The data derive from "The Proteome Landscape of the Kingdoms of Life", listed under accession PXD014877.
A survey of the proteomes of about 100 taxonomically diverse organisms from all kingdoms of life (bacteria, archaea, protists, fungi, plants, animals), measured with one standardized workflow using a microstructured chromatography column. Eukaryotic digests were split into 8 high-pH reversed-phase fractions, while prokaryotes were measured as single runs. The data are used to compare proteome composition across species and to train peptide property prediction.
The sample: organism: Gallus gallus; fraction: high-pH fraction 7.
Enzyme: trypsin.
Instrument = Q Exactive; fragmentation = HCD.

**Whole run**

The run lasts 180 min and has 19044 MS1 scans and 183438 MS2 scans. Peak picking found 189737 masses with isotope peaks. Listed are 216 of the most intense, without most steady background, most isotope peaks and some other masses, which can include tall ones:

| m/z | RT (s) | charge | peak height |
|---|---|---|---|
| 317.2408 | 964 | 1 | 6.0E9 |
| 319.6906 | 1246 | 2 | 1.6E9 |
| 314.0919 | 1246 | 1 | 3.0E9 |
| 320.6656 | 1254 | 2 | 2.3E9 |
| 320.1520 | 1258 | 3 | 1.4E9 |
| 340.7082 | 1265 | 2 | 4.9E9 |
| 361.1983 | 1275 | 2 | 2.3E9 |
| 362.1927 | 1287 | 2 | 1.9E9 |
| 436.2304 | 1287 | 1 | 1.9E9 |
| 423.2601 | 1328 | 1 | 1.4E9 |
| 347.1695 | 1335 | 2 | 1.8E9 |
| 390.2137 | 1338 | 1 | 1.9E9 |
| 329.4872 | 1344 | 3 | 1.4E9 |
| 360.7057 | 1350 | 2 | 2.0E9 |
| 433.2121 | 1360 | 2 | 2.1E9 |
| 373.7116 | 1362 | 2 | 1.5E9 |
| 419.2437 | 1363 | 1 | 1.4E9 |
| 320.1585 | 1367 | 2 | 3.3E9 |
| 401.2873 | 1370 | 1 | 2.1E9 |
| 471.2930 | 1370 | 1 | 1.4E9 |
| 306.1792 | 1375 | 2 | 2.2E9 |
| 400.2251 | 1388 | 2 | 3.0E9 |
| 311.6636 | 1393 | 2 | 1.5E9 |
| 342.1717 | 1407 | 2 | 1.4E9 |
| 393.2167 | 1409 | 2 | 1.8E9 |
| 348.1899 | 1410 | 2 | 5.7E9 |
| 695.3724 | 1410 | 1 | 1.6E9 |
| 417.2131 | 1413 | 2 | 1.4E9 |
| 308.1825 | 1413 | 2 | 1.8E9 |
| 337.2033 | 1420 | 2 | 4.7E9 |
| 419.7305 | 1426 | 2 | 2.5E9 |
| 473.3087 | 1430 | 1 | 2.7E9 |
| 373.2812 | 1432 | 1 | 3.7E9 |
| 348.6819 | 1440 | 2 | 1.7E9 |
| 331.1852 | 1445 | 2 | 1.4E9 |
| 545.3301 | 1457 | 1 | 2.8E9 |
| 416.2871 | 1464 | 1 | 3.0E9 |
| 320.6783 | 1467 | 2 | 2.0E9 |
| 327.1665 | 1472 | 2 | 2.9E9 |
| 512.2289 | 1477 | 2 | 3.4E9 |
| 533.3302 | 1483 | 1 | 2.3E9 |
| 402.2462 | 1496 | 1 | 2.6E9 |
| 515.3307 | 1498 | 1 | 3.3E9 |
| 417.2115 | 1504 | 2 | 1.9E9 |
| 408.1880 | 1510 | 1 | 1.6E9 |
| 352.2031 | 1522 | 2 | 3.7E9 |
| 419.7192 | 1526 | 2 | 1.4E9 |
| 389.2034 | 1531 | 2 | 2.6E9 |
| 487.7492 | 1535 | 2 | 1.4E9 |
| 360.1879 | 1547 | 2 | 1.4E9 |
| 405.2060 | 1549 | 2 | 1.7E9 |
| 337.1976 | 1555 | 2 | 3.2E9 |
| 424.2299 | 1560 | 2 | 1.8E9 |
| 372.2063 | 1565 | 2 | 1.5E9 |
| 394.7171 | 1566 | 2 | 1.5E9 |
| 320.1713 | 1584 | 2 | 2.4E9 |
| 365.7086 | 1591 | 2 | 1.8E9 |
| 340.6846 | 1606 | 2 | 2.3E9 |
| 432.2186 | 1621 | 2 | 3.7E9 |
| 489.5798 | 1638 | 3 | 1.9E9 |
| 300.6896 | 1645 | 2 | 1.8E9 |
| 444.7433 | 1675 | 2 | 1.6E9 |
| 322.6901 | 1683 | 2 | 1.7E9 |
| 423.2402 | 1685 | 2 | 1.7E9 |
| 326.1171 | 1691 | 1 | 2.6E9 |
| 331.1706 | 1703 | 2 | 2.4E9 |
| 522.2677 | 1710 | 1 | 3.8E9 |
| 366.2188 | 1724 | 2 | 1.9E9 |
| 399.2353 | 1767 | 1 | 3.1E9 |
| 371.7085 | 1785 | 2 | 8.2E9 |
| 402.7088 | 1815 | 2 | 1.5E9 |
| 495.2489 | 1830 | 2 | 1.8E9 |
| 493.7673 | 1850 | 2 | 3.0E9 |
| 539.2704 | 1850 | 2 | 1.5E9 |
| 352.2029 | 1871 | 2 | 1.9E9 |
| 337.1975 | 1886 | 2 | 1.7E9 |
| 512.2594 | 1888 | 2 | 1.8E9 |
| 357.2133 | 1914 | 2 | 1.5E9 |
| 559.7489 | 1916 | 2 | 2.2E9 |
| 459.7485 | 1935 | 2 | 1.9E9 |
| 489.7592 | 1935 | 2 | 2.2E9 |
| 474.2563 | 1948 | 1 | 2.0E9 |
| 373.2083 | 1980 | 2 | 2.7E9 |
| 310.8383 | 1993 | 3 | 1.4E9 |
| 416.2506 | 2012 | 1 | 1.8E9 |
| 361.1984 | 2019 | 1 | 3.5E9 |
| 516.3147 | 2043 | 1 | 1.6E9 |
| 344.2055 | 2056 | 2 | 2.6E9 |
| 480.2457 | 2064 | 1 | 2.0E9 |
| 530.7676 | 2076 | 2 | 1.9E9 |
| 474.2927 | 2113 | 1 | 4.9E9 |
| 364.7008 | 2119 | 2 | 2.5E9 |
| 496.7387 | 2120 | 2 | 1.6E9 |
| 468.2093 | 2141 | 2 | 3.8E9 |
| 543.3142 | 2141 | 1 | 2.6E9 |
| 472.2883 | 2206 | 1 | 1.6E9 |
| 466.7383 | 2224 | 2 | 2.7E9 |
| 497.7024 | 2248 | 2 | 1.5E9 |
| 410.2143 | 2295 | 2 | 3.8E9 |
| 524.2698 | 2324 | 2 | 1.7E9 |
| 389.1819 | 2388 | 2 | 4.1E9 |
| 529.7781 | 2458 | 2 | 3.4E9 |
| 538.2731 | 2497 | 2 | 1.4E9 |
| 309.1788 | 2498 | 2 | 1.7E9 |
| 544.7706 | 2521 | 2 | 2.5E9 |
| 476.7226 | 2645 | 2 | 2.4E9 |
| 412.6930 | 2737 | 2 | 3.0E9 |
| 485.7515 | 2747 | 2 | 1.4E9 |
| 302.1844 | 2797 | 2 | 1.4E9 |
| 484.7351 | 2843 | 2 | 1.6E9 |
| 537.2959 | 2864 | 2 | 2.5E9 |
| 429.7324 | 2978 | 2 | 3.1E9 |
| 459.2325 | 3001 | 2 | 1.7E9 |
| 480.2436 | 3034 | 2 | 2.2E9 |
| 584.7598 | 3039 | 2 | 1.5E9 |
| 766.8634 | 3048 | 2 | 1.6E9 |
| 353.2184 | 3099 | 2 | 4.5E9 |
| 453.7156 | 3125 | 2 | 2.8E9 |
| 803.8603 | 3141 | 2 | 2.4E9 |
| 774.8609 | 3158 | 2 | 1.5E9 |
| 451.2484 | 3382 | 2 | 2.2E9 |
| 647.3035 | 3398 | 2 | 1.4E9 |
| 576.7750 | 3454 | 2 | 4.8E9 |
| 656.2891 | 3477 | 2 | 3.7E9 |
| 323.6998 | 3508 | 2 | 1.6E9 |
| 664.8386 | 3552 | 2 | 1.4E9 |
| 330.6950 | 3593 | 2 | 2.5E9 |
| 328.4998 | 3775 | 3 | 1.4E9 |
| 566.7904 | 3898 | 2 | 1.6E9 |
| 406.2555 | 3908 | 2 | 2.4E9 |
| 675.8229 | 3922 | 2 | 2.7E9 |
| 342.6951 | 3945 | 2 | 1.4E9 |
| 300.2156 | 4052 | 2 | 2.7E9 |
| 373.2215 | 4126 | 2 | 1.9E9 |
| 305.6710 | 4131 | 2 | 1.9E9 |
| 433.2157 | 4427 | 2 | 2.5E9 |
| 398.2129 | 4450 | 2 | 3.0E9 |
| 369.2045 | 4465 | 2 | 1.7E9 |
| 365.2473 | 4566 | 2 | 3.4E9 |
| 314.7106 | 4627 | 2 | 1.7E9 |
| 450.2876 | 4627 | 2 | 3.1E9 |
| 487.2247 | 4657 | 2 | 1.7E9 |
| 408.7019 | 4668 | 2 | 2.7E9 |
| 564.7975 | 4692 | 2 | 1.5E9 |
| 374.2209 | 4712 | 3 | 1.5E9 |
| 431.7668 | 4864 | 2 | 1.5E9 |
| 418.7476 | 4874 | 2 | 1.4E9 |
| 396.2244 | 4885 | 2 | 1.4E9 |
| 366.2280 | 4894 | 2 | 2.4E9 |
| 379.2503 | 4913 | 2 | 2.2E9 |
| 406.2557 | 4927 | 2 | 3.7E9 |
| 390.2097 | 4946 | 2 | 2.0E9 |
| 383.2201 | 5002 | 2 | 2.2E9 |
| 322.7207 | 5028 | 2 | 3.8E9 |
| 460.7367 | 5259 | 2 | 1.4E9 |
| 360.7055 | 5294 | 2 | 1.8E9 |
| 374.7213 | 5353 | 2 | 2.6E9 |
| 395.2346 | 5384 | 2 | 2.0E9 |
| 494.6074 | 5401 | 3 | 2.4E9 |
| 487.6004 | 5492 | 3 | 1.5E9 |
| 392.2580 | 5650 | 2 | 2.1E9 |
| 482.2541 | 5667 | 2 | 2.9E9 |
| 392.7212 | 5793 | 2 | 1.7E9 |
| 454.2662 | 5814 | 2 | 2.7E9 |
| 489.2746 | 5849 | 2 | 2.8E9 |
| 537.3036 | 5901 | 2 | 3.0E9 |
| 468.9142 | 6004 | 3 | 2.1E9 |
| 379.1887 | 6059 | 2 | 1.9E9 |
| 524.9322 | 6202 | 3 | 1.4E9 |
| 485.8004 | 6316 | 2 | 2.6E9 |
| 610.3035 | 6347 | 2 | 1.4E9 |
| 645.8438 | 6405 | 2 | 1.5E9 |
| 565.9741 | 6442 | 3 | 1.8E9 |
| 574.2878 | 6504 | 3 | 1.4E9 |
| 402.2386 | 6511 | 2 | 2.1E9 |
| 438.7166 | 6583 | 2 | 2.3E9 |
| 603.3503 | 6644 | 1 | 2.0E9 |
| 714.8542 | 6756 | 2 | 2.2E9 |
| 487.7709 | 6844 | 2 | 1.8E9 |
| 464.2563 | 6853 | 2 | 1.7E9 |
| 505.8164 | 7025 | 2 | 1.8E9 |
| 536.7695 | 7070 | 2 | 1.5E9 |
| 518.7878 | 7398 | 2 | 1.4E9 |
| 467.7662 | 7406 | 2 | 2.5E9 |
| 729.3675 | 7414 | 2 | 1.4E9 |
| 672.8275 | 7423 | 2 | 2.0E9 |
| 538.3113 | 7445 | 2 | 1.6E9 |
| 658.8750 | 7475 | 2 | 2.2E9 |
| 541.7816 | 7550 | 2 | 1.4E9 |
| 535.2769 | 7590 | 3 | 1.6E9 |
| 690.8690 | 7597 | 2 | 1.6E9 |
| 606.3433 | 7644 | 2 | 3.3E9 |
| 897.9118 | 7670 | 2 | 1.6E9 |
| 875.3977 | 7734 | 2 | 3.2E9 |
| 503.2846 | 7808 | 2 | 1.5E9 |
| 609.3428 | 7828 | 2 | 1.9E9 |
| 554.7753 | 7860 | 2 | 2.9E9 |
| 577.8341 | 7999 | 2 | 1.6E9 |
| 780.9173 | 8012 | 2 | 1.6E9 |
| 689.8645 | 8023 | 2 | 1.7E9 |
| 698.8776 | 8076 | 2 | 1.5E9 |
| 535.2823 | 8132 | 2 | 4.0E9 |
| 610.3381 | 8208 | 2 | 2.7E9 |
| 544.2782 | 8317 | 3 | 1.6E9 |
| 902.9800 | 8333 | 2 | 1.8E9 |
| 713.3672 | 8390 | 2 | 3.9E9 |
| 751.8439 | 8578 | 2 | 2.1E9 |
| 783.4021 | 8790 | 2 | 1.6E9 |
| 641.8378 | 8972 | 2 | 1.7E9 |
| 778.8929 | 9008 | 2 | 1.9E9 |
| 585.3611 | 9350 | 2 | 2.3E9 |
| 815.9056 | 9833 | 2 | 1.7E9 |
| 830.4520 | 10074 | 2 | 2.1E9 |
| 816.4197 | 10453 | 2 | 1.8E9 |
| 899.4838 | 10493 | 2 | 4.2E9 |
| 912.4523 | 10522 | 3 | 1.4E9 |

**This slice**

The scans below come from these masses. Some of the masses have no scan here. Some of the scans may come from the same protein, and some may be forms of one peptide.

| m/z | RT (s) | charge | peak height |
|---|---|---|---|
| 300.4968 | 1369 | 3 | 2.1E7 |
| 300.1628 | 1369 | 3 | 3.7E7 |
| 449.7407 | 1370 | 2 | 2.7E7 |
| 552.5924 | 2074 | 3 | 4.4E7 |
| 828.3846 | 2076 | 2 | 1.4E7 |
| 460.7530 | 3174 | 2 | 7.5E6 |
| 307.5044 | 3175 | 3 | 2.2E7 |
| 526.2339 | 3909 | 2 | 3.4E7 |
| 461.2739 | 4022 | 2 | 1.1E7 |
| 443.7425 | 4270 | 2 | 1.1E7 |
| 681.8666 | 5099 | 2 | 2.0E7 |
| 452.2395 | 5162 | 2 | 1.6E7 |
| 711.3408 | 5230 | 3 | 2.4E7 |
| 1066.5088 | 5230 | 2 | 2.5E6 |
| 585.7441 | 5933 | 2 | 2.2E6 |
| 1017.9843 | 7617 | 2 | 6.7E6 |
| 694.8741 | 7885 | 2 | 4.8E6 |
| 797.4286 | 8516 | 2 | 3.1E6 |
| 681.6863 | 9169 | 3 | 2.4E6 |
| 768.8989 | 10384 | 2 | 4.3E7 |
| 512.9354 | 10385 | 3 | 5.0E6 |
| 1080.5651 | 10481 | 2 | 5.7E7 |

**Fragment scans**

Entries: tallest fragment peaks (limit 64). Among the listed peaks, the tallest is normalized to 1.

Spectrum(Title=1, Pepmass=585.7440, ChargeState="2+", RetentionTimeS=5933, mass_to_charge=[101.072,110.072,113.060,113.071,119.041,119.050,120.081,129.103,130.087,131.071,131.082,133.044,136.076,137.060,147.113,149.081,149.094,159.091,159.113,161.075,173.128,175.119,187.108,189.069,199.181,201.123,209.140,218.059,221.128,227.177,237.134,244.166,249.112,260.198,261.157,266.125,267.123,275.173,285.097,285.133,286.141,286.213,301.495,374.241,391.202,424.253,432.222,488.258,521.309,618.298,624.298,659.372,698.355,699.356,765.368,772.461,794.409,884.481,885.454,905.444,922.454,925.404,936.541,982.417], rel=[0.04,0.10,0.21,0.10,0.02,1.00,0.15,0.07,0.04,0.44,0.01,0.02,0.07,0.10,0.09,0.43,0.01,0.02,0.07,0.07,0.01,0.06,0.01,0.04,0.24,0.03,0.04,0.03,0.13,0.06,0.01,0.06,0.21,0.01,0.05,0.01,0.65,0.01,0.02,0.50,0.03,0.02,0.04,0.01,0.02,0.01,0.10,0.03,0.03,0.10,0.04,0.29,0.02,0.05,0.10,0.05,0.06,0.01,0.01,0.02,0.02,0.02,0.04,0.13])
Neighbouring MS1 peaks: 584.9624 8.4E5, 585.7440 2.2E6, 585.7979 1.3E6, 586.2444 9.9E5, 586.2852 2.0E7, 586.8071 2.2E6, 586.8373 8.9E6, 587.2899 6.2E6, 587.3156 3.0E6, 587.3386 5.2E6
Top candidate: GMGC[+57.0215]FWGAER
ID confidence: 90%
Close rivals: none
Source protein: peptide-methionine (S)-S-oxide reductase (MSRA, A0A8V0YGP3)
Peak identities: 120.081 [imm F]; 982.417 [y8+]; 618.298 [y5+]; 765.368 [y6+]; 432.222 [y4+]; 161.075 [a2+]; 175.119 [y1+]; 189.069 [b2+]; 159.091 [imm W]; 133.044 [imm C(cam)]; 925.404 [y7+]

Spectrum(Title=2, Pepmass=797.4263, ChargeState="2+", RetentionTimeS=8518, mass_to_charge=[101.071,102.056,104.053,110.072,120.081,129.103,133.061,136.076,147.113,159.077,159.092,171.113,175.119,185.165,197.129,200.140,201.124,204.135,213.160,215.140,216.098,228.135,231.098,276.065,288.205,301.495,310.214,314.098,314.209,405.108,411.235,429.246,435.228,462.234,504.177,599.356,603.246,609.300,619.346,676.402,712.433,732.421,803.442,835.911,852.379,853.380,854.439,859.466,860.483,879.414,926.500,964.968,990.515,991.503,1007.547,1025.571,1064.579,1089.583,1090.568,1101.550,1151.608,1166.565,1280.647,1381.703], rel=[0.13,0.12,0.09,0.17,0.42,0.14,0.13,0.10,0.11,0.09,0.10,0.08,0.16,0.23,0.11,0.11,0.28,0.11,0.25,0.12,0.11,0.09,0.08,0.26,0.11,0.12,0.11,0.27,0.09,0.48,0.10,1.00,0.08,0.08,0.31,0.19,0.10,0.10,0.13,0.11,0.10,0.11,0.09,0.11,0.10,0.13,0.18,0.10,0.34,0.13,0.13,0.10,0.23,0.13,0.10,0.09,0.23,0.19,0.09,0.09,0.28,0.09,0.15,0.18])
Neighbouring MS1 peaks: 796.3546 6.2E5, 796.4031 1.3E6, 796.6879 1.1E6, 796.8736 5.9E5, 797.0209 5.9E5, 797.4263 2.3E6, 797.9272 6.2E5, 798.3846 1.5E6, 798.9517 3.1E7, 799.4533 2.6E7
Top candidate: VLTESGFGAITTEIR
ID confidence: 99%
Close rivals: none
Source protein: peptide-methionine (S)-S-oxide reductase (MSRA, A0A8V0YGP3)
Peak identities: 120.081 [imm F]; 860.483 [y8+]; 1151.608 [y11+]; 213.160 [b2+]; 185.165 [a2+]; 990.515 [y9-NH3+]; 1064.579 [y10+]; 1381.703 [y13+]; 175.119 [y1+]; 1280.647 [y12+]; 619.346 [y5+]; 102.056 [imm E]; 732.421 [y6+]; 288.205 [y2+]; 1007.547 [y9+]; 314.209 [b3+]

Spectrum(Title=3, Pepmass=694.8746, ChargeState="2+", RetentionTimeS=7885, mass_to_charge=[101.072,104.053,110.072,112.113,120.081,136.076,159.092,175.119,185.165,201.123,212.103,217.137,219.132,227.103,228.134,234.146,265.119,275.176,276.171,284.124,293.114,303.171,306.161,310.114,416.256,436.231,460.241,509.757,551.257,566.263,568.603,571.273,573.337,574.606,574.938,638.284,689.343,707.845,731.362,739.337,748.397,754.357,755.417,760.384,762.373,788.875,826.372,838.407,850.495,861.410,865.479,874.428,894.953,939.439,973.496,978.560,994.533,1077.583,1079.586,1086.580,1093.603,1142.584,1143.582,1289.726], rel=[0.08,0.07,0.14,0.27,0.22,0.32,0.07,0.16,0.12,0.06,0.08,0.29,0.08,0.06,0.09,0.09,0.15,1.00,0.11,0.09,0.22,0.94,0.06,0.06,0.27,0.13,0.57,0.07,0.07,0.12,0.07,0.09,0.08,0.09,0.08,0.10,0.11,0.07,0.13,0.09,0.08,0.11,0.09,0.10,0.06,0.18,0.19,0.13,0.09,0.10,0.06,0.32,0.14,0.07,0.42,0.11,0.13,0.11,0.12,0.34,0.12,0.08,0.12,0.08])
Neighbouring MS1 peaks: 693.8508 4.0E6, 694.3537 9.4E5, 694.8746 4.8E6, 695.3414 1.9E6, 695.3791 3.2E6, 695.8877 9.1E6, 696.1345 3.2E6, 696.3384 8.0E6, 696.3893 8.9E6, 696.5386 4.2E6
Top candidate: [+26.0157]-YLIVNATQPESK
ID confidence: 85%
Close rivals: something else (prob. 15%)
Source protein: 14-3-3 protein beta/alpha (YWHAB, Q5ZLQ6)
Peak identities: 275.176 [a2+]; 303.171 [b2+]; 460.241 [y4+]; 973.496 [y9+]; 1086.580 [y10+]; 874.428 [y8+]; 136.076 [imm Y]; 416.256 [b3+]; 689.343 [y6+]; 760.384 [y7+]; 234.146 [y2+]; 571.273 [y5-NH3+]; 101.072 [imm Q]; 227.103 [int(PE)]

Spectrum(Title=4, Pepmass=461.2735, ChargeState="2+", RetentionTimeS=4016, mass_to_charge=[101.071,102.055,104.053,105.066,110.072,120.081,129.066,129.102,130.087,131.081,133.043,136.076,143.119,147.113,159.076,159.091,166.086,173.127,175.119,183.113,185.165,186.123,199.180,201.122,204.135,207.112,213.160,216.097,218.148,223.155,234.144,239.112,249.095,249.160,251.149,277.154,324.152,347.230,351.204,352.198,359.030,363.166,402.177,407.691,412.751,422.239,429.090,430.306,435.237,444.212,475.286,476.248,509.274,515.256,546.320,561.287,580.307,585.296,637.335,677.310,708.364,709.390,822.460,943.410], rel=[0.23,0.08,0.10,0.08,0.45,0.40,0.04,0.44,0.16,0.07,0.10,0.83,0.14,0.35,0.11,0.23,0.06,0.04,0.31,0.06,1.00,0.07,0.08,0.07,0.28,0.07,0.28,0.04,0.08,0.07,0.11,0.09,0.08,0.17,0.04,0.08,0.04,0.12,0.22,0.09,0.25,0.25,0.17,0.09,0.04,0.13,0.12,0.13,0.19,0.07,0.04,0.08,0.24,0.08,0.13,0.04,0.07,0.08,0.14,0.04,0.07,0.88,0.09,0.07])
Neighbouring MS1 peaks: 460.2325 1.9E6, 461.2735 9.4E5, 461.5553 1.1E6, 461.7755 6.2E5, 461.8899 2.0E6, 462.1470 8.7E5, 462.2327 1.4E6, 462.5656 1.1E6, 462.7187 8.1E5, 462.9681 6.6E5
Top candidate: VIYAQLSK
ID confidence: 98%
Close rivals: none
Source protein: IkappaB kinase (A0A8V0YXK2)
Peak identities: 185.165 [a2+]; 709.390 [y6+]; 136.076 [imm Y]; 129.102 [y1-H2O+]; 147.113 [y1+]; 213.160 [b2+]; 363.166 [int(YAQ)]; 101.071 [imm Q]; 130.087 [y1-NH3+]; 546.320 [y5+]; 347.230 [y3+]; 234.144 [y2+]; 822.460 [y7+]; 476.248 [int(IYAQ)]; 475.286 [y4+]
Likely also present: YTHIC[+57.0215]AGASAFGK/3 at m/z 461.56, with 204.135 [y2+]; 351.204 [y3+]; 402.177 [b3+]; 422.239 [y4+]; 509.274 [y5+]; 580.307 [y6+]; 708.364 [y8+]

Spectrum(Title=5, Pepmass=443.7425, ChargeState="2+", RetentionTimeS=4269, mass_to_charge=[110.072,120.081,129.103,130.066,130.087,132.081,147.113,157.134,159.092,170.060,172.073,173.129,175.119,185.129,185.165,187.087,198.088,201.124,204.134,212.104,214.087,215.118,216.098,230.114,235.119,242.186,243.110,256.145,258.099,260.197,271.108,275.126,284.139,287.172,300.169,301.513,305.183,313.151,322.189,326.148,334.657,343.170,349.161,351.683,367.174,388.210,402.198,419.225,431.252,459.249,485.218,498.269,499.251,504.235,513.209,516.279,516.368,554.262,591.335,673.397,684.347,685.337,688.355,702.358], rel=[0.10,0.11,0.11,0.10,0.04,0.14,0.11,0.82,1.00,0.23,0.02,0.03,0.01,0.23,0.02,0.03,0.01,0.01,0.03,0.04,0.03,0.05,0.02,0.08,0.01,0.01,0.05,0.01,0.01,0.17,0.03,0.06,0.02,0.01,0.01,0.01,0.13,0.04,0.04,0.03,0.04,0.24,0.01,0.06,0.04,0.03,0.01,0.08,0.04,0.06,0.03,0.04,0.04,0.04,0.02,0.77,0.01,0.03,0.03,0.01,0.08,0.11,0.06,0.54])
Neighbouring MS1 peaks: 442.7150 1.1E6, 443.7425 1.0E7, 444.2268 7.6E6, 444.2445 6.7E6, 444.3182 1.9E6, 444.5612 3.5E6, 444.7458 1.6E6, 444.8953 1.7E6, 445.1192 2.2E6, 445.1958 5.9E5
Top candidate: AIWPNTGK
ID confidence: 95%
Close rivals: none
Source protein: RAD50-interacting protein 1 (RINT1, A0A8V0Y5Z6)
Peak identities: 159.092 [imm W]; 157.134 [a2+]; 516.279 [y5+]; 702.358 [y6+]; 343.170 [y6-NH3++]; 185.129 [b2+]; 305.183 [y3+]; 147.113 [y1+]; 685.337 [y6-NH3+]; 129.103 [y1-H2O+]; 684.347 [y6-H2O+]; 419.225 [y4+]; 351.683 [y6++]; 130.087 [y1-NH3+]; 498.269 [y5-H2O+]; 313.151 [int(PNT)]; 499.251 [y5-NH3+]; 212.104 [int(PN)]; 204.134 [y2+]; 284.139 [int(WP)]; 216.098 [int(NT)]; 287.172 [y3-H2O+]; 402.198 [y4-NH3+]; 256.145 [int(WP-CO)]; 300.169 [int(IW)]; 198.088 [int(NT-H2O)]

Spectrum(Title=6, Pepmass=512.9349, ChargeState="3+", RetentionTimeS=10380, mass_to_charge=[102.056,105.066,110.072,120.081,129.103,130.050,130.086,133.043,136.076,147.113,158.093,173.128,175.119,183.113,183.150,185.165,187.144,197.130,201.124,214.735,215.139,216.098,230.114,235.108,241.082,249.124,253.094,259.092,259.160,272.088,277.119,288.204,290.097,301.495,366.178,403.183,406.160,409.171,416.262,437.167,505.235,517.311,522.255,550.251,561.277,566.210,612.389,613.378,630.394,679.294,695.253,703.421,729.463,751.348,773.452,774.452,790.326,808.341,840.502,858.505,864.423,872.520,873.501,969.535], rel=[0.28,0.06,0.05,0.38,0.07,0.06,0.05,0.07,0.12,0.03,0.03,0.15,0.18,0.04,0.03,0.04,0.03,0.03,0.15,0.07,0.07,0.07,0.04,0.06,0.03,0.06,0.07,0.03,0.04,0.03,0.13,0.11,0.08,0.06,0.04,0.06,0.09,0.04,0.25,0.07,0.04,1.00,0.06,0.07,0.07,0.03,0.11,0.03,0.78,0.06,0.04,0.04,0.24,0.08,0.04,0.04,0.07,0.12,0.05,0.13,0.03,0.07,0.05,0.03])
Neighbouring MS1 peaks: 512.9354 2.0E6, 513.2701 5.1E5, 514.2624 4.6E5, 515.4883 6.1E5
Top candidate: LSSDFEEVLTQLR
ID confidence: 99%
Close rivals: none
Source protein: RAD50-interacting protein 1 (RINT1, A0A8V0Y5Z6)
Peak identities: 517.311 [y4+]; 630.394 [y5+]; 120.081 [imm F]; 102.056 [imm E]; 416.262 [y3+]; 729.463 [y6+]; 175.119 [y1+]; 201.124 [b2+]; 173.128 [a2+]; 858.505 [y7+]; 277.119 [int(FE)]; 808.341 [b7+]; 612.389 [y5-H2O+]; 288.204 [y2+]; 406.160 [int(FEE)]; 290.097 [int(SSD)]; 550.251 [b5+]; 215.139 [int(LT)]; 437.167 [int(SSDF)]; 790.326 [b7-H2O+]; 522.255 [a5+]; 679.294 [b6+]; 403.183 [b4+]; 249.124 [int(FE-CO)]; 840.502 [y7-H2O+]; 230.114 [int(TQ)]; 259.160 [y4++]; 183.113 [b2-H2O+]; 241.082 [int(EE-H2O)]; 969.535 [y8-H2O+]; 187.144 [int(LT-CO)]; 272.088 [int(SSD-H2O)]; 197.130 [int(LT-H2O)]; 259.092 [int(EE)]; 158.093 [y1-NH3+]

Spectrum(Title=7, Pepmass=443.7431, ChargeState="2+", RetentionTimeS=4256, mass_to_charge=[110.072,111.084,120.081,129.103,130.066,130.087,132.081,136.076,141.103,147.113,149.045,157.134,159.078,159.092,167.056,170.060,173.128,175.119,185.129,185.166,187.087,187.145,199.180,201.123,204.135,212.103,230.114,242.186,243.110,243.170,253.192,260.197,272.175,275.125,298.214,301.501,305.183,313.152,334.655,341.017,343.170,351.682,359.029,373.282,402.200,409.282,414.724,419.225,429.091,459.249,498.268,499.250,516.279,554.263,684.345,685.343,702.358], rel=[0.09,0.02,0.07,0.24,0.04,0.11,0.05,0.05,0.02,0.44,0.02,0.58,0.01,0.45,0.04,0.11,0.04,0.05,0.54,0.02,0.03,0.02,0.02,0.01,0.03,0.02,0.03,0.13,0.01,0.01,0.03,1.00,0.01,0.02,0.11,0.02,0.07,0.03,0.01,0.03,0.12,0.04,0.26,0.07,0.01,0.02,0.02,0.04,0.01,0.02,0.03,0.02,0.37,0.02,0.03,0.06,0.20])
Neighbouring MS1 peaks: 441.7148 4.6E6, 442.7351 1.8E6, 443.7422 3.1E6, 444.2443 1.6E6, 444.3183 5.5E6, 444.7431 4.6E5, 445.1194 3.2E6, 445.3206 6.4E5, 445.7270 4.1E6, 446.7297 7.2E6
The same precursor as scan 5 and at about the same time. Recurring here: scan 5's b2+, y1+, y2+, y3+, y4+, y5+, y6+ and y6++.
Top candidate: AIWPNTGK
ID confidence: 95%
Close rivals: none
Source protein: RAD50-interacting protein 1 (RINT1, A0A8V0Y5Z6)
Peak identities: 157.134 [a2+]; 185.129 [b2+]; 159.092 [imm W]; 147.113 [y1+]; 516.279 [y5+]; 129.103 [y1-H2O+]; 702.358 [y6+]; 343.170 [y6-NH3++]; 130.087 [y1-NH3+]; 305.183 [y3+]; 419.225 [y4+]; 351.682 [y6++]; 498.268 [y5-H2O+]; 684.345 [y6-H2O+]; 313.152 [int(PNT)]; 204.135 [y2+]; 212.103 [int(PN)]; 499.250 [y5-NH3+]; 159.078 [int(TG)]; 402.200 [y4-NH3+]

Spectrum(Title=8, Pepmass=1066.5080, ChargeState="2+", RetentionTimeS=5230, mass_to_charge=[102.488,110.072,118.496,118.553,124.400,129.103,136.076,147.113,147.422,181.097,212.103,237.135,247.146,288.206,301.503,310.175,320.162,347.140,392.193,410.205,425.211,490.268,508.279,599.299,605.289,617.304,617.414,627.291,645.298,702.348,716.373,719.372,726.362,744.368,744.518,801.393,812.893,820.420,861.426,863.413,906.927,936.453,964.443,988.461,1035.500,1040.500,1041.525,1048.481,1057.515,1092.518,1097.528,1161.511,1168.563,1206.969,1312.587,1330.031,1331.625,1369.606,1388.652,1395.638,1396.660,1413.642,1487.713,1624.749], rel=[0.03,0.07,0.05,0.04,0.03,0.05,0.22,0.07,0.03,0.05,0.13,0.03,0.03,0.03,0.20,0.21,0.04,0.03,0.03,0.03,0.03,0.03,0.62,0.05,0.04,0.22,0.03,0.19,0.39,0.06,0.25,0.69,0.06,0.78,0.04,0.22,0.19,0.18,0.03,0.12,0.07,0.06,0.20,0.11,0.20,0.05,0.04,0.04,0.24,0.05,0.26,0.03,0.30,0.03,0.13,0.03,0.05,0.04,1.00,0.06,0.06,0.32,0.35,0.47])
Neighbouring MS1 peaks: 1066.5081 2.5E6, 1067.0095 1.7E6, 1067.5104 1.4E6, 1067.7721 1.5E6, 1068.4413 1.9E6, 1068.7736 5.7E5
Top candidate: GVYSTHVGYAGGYTPNPTYK
ID confidence: 99%
Close rivals: none
Source protein: peptide-methionine (S)-S-oxide reductase (MSRA, A0A8V0YGP3)
Peak identities: 1388.652 [y13+]; 744.368 [b7+]; 719.372 [y6+]; 508.279 [y4+]; 1624.749 [b16+]; 645.298 [b6+]; 1487.713 [y14+]; 1413.642 [b14+]; 1168.563 [y11+]; 1097.528 [y10+]; 716.373 [a7+]; 1057.515 [p-H2O++]; 136.076 [imm Y]; 617.304 [a6+]; 801.393 [b8+]; 310.175 [y2+]; 964.443 [b9+]; 1035.500 [b10+]; 627.291 [b6-H2O+]; 812.893 [y15++]; 820.420 [y7+]; 1312.587 [b13+]; 212.103 [int(PN)]; 863.413 [y16++]; 988.461 [y18++]; 110.072 [imm H]; 147.113 [y1+]; 906.927 [y17++]; 1395.638 [b14-H2O+]; 936.453 [a9+]; 702.348 [y6-NH3+]; 726.362 [b7-H2O+]; 129.103 [a2+]; 1040.500 [y9+]; 1331.625 [y12+]; 1092.518 [b11+]; 320.162 [b3+]; 605.289 [y5-NH3+]; 410.205 [int(TPNP)]; 425.211 [int(STHV)]; 237.135 [int(HV)]; 490.268 [y4-H2O+]

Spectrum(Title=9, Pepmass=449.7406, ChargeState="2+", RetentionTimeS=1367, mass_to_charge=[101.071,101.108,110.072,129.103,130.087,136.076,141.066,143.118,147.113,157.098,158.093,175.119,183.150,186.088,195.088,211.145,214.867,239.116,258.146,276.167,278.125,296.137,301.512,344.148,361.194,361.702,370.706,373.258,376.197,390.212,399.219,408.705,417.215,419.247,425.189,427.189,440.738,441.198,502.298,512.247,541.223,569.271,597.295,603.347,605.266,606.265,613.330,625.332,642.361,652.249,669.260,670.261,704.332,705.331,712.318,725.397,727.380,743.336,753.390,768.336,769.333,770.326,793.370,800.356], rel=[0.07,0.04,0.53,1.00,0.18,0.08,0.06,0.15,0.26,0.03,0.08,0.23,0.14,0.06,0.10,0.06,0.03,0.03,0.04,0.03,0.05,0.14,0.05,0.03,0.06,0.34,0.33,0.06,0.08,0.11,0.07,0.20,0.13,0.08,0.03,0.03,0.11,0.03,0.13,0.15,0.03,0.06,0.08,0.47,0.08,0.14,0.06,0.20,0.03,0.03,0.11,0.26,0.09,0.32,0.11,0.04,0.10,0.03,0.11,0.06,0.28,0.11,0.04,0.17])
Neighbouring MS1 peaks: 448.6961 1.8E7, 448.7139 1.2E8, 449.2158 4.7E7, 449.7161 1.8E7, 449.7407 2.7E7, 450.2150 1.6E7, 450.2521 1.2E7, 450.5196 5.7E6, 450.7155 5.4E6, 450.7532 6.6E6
Top candidate: TGHTEVVR
ID confidence: 99%
Close rivals: none
Source protein: peptide-methionine (S)-S-oxide reductase (MSRA, A0A8V0YGP3)
Peak identities: 110.072 [imm H]; 603.347 [y5+]; 361.702 [y6-H2O++]; 370.706 [y6++]; 175.119 [y1+]; 296.137 [b3+]; 502.298 [y4+]; 390.212 [y7-H2O++]; 440.738 [p-H2O++]; 158.093 [y1-NH3+]; 399.219 [y7++]; 141.066 [b2-H2O+]; 373.258 [y3+]; 278.125 [b3-H2O+]

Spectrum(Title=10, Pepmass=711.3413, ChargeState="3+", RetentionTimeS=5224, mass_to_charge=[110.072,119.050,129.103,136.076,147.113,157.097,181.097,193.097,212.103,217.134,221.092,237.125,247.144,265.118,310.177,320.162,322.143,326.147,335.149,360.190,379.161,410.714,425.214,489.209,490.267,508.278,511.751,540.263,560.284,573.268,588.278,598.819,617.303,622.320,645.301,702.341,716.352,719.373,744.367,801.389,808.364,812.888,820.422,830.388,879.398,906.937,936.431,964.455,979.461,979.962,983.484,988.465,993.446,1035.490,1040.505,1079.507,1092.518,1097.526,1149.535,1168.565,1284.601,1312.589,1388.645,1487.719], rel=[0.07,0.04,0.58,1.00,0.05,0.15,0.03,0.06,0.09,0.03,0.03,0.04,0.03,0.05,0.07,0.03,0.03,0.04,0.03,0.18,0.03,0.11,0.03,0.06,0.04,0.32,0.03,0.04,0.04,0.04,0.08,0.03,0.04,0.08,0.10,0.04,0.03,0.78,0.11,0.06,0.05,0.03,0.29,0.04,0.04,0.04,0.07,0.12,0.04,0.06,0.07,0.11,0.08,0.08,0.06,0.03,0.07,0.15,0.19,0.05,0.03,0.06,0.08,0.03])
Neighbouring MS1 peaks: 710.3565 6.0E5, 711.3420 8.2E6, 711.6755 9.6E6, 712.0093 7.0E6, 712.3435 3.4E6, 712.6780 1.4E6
The same neutral mass as scan 8, at another charge and at about the same time. Recurring here: scan 8's y7+, y9+, y10+, y11+, y13+, y14+, y17++ and y18++.
Top candidate: GVYSTHVGYAGGYTPNPTYK
ID confidence: 99%
Close rivals: none
Source protein: peptide-methionine (S)-S-oxide reductase (MSRA, A0A8V0YGP3)
Peak identities: 136.076 [imm Y]; 719.373 [y6+]; 129.103 [a2+]; 508.278 [y4+]; 820.422 [y7+]; 1149.535 [b12+]; 360.190 [y6++]; 1097.526 [y10+]; 157.097 [b2+]; 964.455 [b9+]; 410.714 [y7++]; 744.367 [b7+]; 988.465 [y18++]; 645.301 [b6+]; 212.103 [int(PN)]; 1035.490 [b10+]; 1388.645 [y13+]; 622.320 [y5+]; 983.484 [y8+]; 110.072 [imm H]; 310.177 [y2+]; 1092.518 [b11+]; 801.389 [b8+]; 979.962 [y18-H2O++ isotope]; 1040.505 [y9+]; 193.097 [int(GY-CO)]; 489.209 [int(YSTH)]; 1312.589 [b13+]; 147.113 [y1+]; 1168.565 [y11+]; 265.118 [int(YT)]; 237.125 [int(YT-CO)]; 979.461 [y18-H2O++]; 540.263 [y10-H2O++]; 906.937 [y17++]; 573.268 [int(PNPTY)]; 326.147 [int(STH)]; 490.267 [y4-H2O+]; 617.303 [a6+]; 702.341 [y6-NH3+]; 425.214 [int(STHV)]; 379.161 [int(GGYT)]; 320.162 [b3+]; 511.751 [y9-H2O++]; 1079.507 [y10-H2O+]; 322.143 [int(GYT)]; 1284.601 [a13+]; 1487.719 [y14+]; 221.092 [int(GY)]

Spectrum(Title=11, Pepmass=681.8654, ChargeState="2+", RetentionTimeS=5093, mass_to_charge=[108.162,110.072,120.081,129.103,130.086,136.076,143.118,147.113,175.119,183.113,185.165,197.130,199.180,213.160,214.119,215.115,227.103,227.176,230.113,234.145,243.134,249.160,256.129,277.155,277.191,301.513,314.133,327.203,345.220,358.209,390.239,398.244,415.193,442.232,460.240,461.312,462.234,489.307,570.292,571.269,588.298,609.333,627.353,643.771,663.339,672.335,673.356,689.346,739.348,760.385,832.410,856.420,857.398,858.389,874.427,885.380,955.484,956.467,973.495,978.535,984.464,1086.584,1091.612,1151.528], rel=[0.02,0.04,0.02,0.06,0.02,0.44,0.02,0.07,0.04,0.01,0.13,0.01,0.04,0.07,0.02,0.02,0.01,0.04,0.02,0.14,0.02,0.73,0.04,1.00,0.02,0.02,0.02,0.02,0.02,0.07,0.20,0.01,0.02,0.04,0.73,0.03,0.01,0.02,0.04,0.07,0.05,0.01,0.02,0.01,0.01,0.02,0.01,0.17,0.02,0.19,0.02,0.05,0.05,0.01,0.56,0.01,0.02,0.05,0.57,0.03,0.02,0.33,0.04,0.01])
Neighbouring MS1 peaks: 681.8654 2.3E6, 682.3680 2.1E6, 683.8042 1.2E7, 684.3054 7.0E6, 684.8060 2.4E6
Against scan 3, this peptide measures about 26.02 Da lighter. The peaks in common include scan 3's y2+, y4+, y6+, y7+, y8+, y9+ and y10+. Shifted by that mass: scan 3's b2+ to 277.155, b3+ to 390.239.
Top candidate: YLIVNATQPESK
ID confidence: 99%
Close rivals: none
Source protein: 14-3-3 protein beta/alpha (YWHAB, Q5ZLQ6)
Peak identities: 277.155 [b2+]; 249.160 [a2+]; 460.240 [y4+]; 973.495 [y9+]; 874.427 [y8+]; 136.076 [imm Y]; 1086.584 [y10+]; 390.239 [b3+]; 760.385 [y7+]; 689.346 [y6+]; 234.145 [y2+]; 185.165 [int(IV-CO)]; 147.113 [y1+]; 213.160 [int(IV)]; 571.269 [y5-NH3+]; 129.103 [y1-H2O+]; 956.467 [y9-NH3+]; 588.298 [y5+]; 856.420 [y8-H2O+]; 857.398 [y8-NH3+]; 442.232 [y4-H2O+]; 199.180 [int(LI-CO)]; 227.176 [int(LI)]; 570.292 [y5-H2O+]; 461.312 [a4+]; 130.086 [y1-NH3+]; 415.193 [int(NATQ)]; 955.484 [y9-H2O+]; 327.203 [int(IVN)]; 214.119 [int(VN)]; 230.113 [int(TQ)]; 489.307 [b4+]; 314.133 [int(PES)]; 673.356 [p-NH3++]; 227.103 [int(PE)]

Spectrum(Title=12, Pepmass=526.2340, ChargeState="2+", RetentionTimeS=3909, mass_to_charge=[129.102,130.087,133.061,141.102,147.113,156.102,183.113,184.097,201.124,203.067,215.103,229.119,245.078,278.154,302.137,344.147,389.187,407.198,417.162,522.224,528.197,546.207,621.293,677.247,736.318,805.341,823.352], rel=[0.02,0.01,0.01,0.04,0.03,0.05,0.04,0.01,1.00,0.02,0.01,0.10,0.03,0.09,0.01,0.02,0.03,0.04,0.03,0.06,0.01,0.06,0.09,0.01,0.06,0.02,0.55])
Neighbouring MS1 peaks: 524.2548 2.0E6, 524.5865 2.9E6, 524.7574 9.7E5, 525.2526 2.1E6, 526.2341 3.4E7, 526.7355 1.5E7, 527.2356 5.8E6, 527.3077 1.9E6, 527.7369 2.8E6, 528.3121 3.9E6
Top candidate: DISDVDEMK
ID confidence: 99%
Close rivals: none
Source protein: RAD50-interacting protein 1 (RINT1, A0A8V0Y5Z6)
Peak identities: 201.124 [a2+]; 823.352 [y7+]; 229.119 [b2+]; 278.154 [y2+]; 621.293 [y5+]; 736.318 [y6+]; 522.224 [y4+]; 407.198 [y3+]; 417.162 [int(SDVD)]; 389.187 [y3-H2O+]; 147.113 [y1+]; 245.078 [int(DE)]; 129.102 [y1-H2O+]; 203.067 [int(SD)]; 805.341 [y7-H2O+]; 344.147 [int(VDE)]; 130.087 [y1-NH3+]; 302.137 [int(SDV)]; 215.103 [int(DV)]

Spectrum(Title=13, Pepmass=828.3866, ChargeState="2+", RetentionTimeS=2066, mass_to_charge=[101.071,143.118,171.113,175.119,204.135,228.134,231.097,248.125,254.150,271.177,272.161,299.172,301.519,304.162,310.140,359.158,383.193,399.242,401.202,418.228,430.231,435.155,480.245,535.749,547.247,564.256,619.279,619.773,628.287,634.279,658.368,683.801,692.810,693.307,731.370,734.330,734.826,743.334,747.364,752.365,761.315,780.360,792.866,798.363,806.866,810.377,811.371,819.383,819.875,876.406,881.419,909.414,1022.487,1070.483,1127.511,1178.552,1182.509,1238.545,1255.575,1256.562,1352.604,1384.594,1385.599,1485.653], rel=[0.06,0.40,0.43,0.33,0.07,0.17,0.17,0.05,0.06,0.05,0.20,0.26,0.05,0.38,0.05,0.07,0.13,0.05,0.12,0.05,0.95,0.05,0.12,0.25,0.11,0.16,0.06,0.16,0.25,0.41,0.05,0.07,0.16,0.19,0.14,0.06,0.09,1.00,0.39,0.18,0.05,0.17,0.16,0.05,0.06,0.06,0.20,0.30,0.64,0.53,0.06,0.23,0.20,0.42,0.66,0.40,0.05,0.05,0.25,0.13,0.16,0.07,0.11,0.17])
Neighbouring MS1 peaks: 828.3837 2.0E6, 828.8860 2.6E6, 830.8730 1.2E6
Top candidate: AVTEQGH[+57.0215]ELSNEER
ID confidence: 90%
Close rivals: none
Source protein: 14-3-3 protein beta/alpha (YWHAB, Q5ZLQ6)
Peak identities: 743.334 [y12++]; 1127.511 [y9+]; 819.875 [p-NH3++]; 876.406 [y7+]; 171.113 [b2+]; 1070.483 [y8+]; 634.279 [y5+]; 143.118 [a2+]; 747.364 [y6+]; 304.162 [y2+]; 175.119 [y1+]; 819.383 [p-H2O++]; 628.287 [y10++]; 535.749 [y8++]; 1255.575 [y10+]; 909.414 [b8+]; 1022.487 [b9+]; 272.161 [b3+]; 693.307 [y11++ isotope]; 752.365 [a7+]; 231.097 [int(TE)]; 780.360 [b7+]; 1485.653 [y12+]; 792.866 [y13++]; 1352.604 [b12+]; 692.810 [y11++]; 619.773 [y10-NH3++]; 564.256 [y9++]; 383.193 [b4-H2O+]; 401.202 [b4+]; 547.247 [y4+]; 734.826 [y12-NH3++]; 359.158 [int(TEQ)]; 683.801 [y11-H2O++]; 1384.594 [y11+]; 101.071 [imm Q]; 734.330 [y12-H2O++]; 619.279 [y10-H2O++]; 254.150 [b3-H2O+]; 1238.545 [y10-NH3+]

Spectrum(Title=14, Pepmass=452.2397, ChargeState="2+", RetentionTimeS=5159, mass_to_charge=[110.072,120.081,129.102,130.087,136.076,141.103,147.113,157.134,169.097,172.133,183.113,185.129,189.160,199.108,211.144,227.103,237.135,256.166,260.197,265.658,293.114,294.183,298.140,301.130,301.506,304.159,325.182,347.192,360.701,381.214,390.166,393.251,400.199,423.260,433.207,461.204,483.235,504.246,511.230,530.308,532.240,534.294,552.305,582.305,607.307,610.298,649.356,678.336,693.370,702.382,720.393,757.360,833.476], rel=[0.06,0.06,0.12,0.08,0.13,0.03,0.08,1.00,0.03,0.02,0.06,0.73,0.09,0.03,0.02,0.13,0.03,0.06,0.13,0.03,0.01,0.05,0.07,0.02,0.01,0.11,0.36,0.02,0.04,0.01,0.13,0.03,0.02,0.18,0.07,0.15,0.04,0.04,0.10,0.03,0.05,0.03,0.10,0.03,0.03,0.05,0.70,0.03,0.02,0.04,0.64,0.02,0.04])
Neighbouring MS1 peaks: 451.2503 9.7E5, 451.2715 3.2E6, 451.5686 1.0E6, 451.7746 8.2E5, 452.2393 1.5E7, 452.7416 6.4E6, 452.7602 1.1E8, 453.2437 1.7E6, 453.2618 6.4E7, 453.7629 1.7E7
Top candidate: [-17.0265]-QVYHVFK
ID confidence: 90%
Close rivals: none
Source protein: RAD50-interacting protein 1 (RINT1, A0A8V0Y5Z6)
Peak identities: 136.076 [imm Y]; 129.102 [y1-H2O+]; 511.230 [b4+]; 147.113 [y1+]; 130.087 [y1-NH3+]; 110.072 [imm H]; 120.081 [imm F]; 183.113 [a2+]; 294.183 [y2+]; 610.298 [b5+]; 483.235 [a4+]; 393.251 [y3+]; 582.305 [a5+]; 265.658 [y4++]; 530.308 [y4+]; 347.192 [y5++]; 693.370 [y5+]; 757.360 [b6+]

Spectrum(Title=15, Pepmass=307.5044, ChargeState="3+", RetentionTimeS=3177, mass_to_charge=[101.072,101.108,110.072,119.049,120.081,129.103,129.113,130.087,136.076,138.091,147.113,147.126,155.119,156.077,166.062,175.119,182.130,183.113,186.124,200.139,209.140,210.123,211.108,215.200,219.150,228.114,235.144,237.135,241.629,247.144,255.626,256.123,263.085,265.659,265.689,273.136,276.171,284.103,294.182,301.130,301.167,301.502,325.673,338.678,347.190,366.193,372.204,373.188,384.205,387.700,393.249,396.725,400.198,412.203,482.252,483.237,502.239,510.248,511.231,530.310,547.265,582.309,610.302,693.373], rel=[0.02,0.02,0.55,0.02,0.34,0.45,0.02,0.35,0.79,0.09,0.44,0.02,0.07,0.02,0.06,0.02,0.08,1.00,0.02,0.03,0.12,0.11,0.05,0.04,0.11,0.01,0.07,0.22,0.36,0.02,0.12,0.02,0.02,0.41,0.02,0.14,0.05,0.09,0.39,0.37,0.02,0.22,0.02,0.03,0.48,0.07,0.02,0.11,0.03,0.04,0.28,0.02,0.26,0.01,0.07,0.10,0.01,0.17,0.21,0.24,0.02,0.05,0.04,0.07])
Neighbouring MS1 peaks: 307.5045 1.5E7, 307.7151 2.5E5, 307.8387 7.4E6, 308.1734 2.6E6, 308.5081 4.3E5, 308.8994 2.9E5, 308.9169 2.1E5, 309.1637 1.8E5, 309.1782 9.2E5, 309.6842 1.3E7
Compared with scan 14, this peptide measures about 17.03 Da heavier. Recurring here: scan 14's y1+, y2+, y3+, y4+, y4++, y5+ and y5++.
Top candidate: QVYHVFK
ID confidence: 99%
Close rivals: none
Source protein: RAD50-interacting protein 1 (RINT1, A0A8V0Y5Z6)
Peak identities: 136.076 [imm Y]; 110.072 [imm H]; 347.190 [y5++]; 129.103 [y1-H2O+]; 147.113 [y1+]; 265.659 [y4++]; 294.182 [y2+]; 301.130 [int(YH)]; 130.087 [y1-NH3+]; 120.081 [imm F]; 393.249 [y3+]; 400.198 [int(VYH)]; 530.310 [y4+]; 301.502 [p-H2O+++]; 237.135 [int(HV)]; 511.231 [b4-NH3+]; 510.248 [b4-H2O+]; 273.136 [int(YH-CO)]; 255.626 [b4-H2O++]; 209.140 [int(HV-CO)]; 219.150 [int(VF-CO)]; 373.188 [b3-H2O+]; 210.123 [b2-H2O+]; 693.373 [y5+]; 211.108 [b2-NH3+]; 276.171 [y2-H2O+]; 610.302 [b5-NH3+]; 387.700 [b6++]; 200.139 [a2+]; 384.205 [int(HVF)]; 338.678 [y5-NH3++]; 396.725 [y6++]; 247.144 [int(VF)]; 547.265 [int(YHVF)]; 101.072 [a1+]; 101.108 [imm K]

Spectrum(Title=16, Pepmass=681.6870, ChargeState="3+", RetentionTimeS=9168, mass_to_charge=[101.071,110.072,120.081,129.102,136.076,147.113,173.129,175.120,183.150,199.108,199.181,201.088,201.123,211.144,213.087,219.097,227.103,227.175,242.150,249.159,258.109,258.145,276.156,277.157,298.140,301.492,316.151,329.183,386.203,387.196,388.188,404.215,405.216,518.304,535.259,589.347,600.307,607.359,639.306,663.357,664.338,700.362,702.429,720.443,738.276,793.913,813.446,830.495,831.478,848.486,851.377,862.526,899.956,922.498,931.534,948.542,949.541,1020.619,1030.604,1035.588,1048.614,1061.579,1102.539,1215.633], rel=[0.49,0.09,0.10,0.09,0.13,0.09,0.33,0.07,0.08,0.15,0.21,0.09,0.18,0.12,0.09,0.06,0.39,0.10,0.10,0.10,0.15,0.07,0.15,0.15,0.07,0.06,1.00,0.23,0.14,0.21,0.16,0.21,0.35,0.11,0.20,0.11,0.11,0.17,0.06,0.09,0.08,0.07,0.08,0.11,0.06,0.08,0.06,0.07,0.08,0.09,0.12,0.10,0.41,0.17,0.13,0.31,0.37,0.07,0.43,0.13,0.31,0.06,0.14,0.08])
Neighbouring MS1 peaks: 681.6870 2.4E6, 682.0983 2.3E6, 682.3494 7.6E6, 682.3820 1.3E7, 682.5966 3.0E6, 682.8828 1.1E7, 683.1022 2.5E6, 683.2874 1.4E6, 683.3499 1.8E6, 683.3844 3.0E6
Top candidate: LLEEETLLSDSISSHLEK
ID confidence: 90%
Close rivals: none
Source protein: RAD50-interacting protein 1 (RINT1, A0A8V0Y5Z6)
Peak identities: 199.181 [a2+]; 276.156 [y2+]; 1102.539 [y10+]; 227.175 [b2+]; 110.072 [imm H]; 147.113 [y1+]; 129.102 [y1-H2O+]; 1215.633 [y11+]; 258.145 [y2-H2O+]; 700.362 [y6+]; 813.446 [y7+]

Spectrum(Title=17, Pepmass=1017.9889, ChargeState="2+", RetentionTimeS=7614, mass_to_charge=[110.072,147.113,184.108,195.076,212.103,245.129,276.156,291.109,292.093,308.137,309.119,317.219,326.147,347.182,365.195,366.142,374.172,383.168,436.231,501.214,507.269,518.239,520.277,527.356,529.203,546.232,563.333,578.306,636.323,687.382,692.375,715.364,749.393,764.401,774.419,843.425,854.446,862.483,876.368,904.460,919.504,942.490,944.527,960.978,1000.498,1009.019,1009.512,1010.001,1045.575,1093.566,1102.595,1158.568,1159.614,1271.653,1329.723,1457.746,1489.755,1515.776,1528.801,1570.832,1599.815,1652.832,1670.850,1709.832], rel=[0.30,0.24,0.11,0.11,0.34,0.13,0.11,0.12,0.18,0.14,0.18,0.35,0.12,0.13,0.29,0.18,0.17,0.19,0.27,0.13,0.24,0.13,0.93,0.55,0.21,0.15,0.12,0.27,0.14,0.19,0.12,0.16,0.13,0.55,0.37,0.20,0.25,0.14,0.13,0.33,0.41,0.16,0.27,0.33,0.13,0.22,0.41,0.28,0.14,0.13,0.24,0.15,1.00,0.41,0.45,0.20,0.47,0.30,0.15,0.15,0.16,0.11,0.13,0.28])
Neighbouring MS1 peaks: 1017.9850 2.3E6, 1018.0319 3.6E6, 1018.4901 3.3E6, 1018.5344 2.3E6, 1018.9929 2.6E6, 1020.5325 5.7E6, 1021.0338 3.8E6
Top candidate: NPNGYC[+57.0215]GLGGTGISC[+57.0215]PIGIK
ID confidence: 99%
Close rivals: none
Source protein: peptide-methionine (S)-S-oxide reductase (MSRA, A0A8V0YGP3)
Peak identities: 1159.614 [y12+]; 527.356 [y5+]; 1489.755 [y15+]; 1329.723 [y14+]; 774.419 [y7+]; 317.219 [y3+]; 212.103 [b2+]; 960.978 [y19++]; 1709.832 [y17+]; 944.527 [y9+]; 1102.595 [y11+]; 147.113 [y1+]; 529.203 [b5-NH3+]; 383.168 [b4+]; 687.382 [y6+]; 309.119 [b3-NH3+]; 366.142 [b4-NH3+]; 546.232 [b5+]; 1045.575 [y10+]; 308.137 [b3-H2O+]; 518.239 [a5+]; 876.368 [b8+]; 326.147 [b3+]; 195.076 [b2-NH3+]; 1652.832 [y16+]; 184.108 [a2+]

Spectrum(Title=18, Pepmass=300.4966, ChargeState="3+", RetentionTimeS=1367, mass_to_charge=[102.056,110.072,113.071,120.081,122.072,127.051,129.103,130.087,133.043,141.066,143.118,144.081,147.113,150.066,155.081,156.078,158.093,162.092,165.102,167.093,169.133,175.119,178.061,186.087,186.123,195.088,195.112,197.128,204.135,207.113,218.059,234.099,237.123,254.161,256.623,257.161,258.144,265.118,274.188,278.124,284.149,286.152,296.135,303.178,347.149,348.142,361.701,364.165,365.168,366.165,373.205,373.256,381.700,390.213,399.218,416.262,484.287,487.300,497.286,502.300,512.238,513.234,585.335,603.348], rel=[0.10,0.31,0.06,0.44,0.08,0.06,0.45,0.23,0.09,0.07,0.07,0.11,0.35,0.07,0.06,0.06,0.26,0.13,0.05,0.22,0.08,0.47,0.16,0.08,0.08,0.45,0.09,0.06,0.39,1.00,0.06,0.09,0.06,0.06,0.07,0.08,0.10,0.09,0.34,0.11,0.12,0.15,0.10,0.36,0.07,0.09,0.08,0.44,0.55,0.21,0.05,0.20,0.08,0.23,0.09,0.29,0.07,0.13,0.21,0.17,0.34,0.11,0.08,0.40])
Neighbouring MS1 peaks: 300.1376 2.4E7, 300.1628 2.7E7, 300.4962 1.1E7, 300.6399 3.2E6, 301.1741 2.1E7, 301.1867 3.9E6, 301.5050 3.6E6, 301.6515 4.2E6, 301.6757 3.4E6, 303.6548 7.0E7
Top candidate: TGHTEVVR as its M+1 isotope
ID confidence: 99%
Close rivals: none
Source protein: peptide-methionine (S)-S-oxide reductase (MSRA, A0A8V0YGP3)
Peak identities: 175.119 [y1+]; 603.348 [y5+]; 274.188 [y2+]; 110.072 [imm H]; 158.093 [y1-NH3+]; 390.213 [y7-H2O++]; 373.256 [y3+]; 502.300 [y4+]; 278.124 [b3-H2O+]; 296.135 [b3+]; 102.056 [imm E]; 399.218 [y7++]; 257.161 [y2-NH3+]; 361.701 [y6-H2O++]; 585.335 [y5-H2O+]; 484.287 [y4-H2O+]; 141.066 [b2-H2O+]

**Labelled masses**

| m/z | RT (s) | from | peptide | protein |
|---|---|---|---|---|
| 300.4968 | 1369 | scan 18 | TGHTEVVR as its M+1 isotope | MSRA |
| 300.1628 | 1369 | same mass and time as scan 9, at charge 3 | TGHTEVVR | MSRA |
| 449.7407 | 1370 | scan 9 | TGHTEVVR | MSRA |
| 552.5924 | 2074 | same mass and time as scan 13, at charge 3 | AVTEQGH[+57.0215]ELSNEER | YWHAB |
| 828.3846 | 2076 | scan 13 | AVTEQGH[+57.0215]ELSNEER | YWHAB |
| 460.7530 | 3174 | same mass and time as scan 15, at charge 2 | QVYHVFK | RINT1 |
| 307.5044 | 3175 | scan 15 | QVYHVFK | RINT1 |
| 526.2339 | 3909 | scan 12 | DISDVDEMK | RINT1 |
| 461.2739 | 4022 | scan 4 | VIYAQLSK | IkappaB kinase (A0A8V0YXK2) |
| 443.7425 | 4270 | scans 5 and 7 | AIWPNTGK | RINT1 |
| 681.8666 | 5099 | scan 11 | YLIVNATQPESK | YWHAB |
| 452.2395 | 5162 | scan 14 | [-17.0265]-QVYHVFK | RINT1 |
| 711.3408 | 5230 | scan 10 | GVYSTHVGYAGGYTPNPTYK | MSRA |
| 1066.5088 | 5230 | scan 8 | GVYSTHVGYAGGYTPNPTYK | MSRA |
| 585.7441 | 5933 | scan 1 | GMGC[+57.0215]FWGAER | MSRA |
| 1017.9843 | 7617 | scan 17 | NPNGYC[+57.0215]GLGGTGISC[+57.0215]PIGIK | MSRA |
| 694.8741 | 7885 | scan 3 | [+26.0157]-YLIVNATQPESK | YWHAB |
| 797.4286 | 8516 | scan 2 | VLTESGFGAITTEIR | MSRA |
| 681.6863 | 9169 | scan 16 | LLEEETLLSDSISSHLEK | RINT1 |
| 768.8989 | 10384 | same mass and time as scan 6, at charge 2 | LSSDFEEVLTQLR | RINT1 |
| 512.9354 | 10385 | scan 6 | LSSDFEEVLTQLR | RINT1 |
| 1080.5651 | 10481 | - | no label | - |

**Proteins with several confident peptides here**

- Scans 1, 2, 8, 9, 10, 17 and 18: 5 peptides of peptide-methionine (S)-S-oxide reductase (MSRA, A0A8V0YGP3). These scans cover residues 59-68, 75-94, 131-138, 200-214 and 233-252 of its 253 residues.
- Scans 3, 11 and 13: 2 peptides of 14-3-3 protein beta/alpha (YWHAB, Q5ZLQ6). These scans cover residues 28-41 and 104-115 of its 244 residues.
- Scans 5, 6, 7, 12, 14, 15 and 16: 5 peptides of RAD50-interacting protein 1 (RINT1, A0A8V0Y5Z6). These scans cover residues 88-105, 196-208, 434-442, 578-584 and 761-768 of its 768 residues.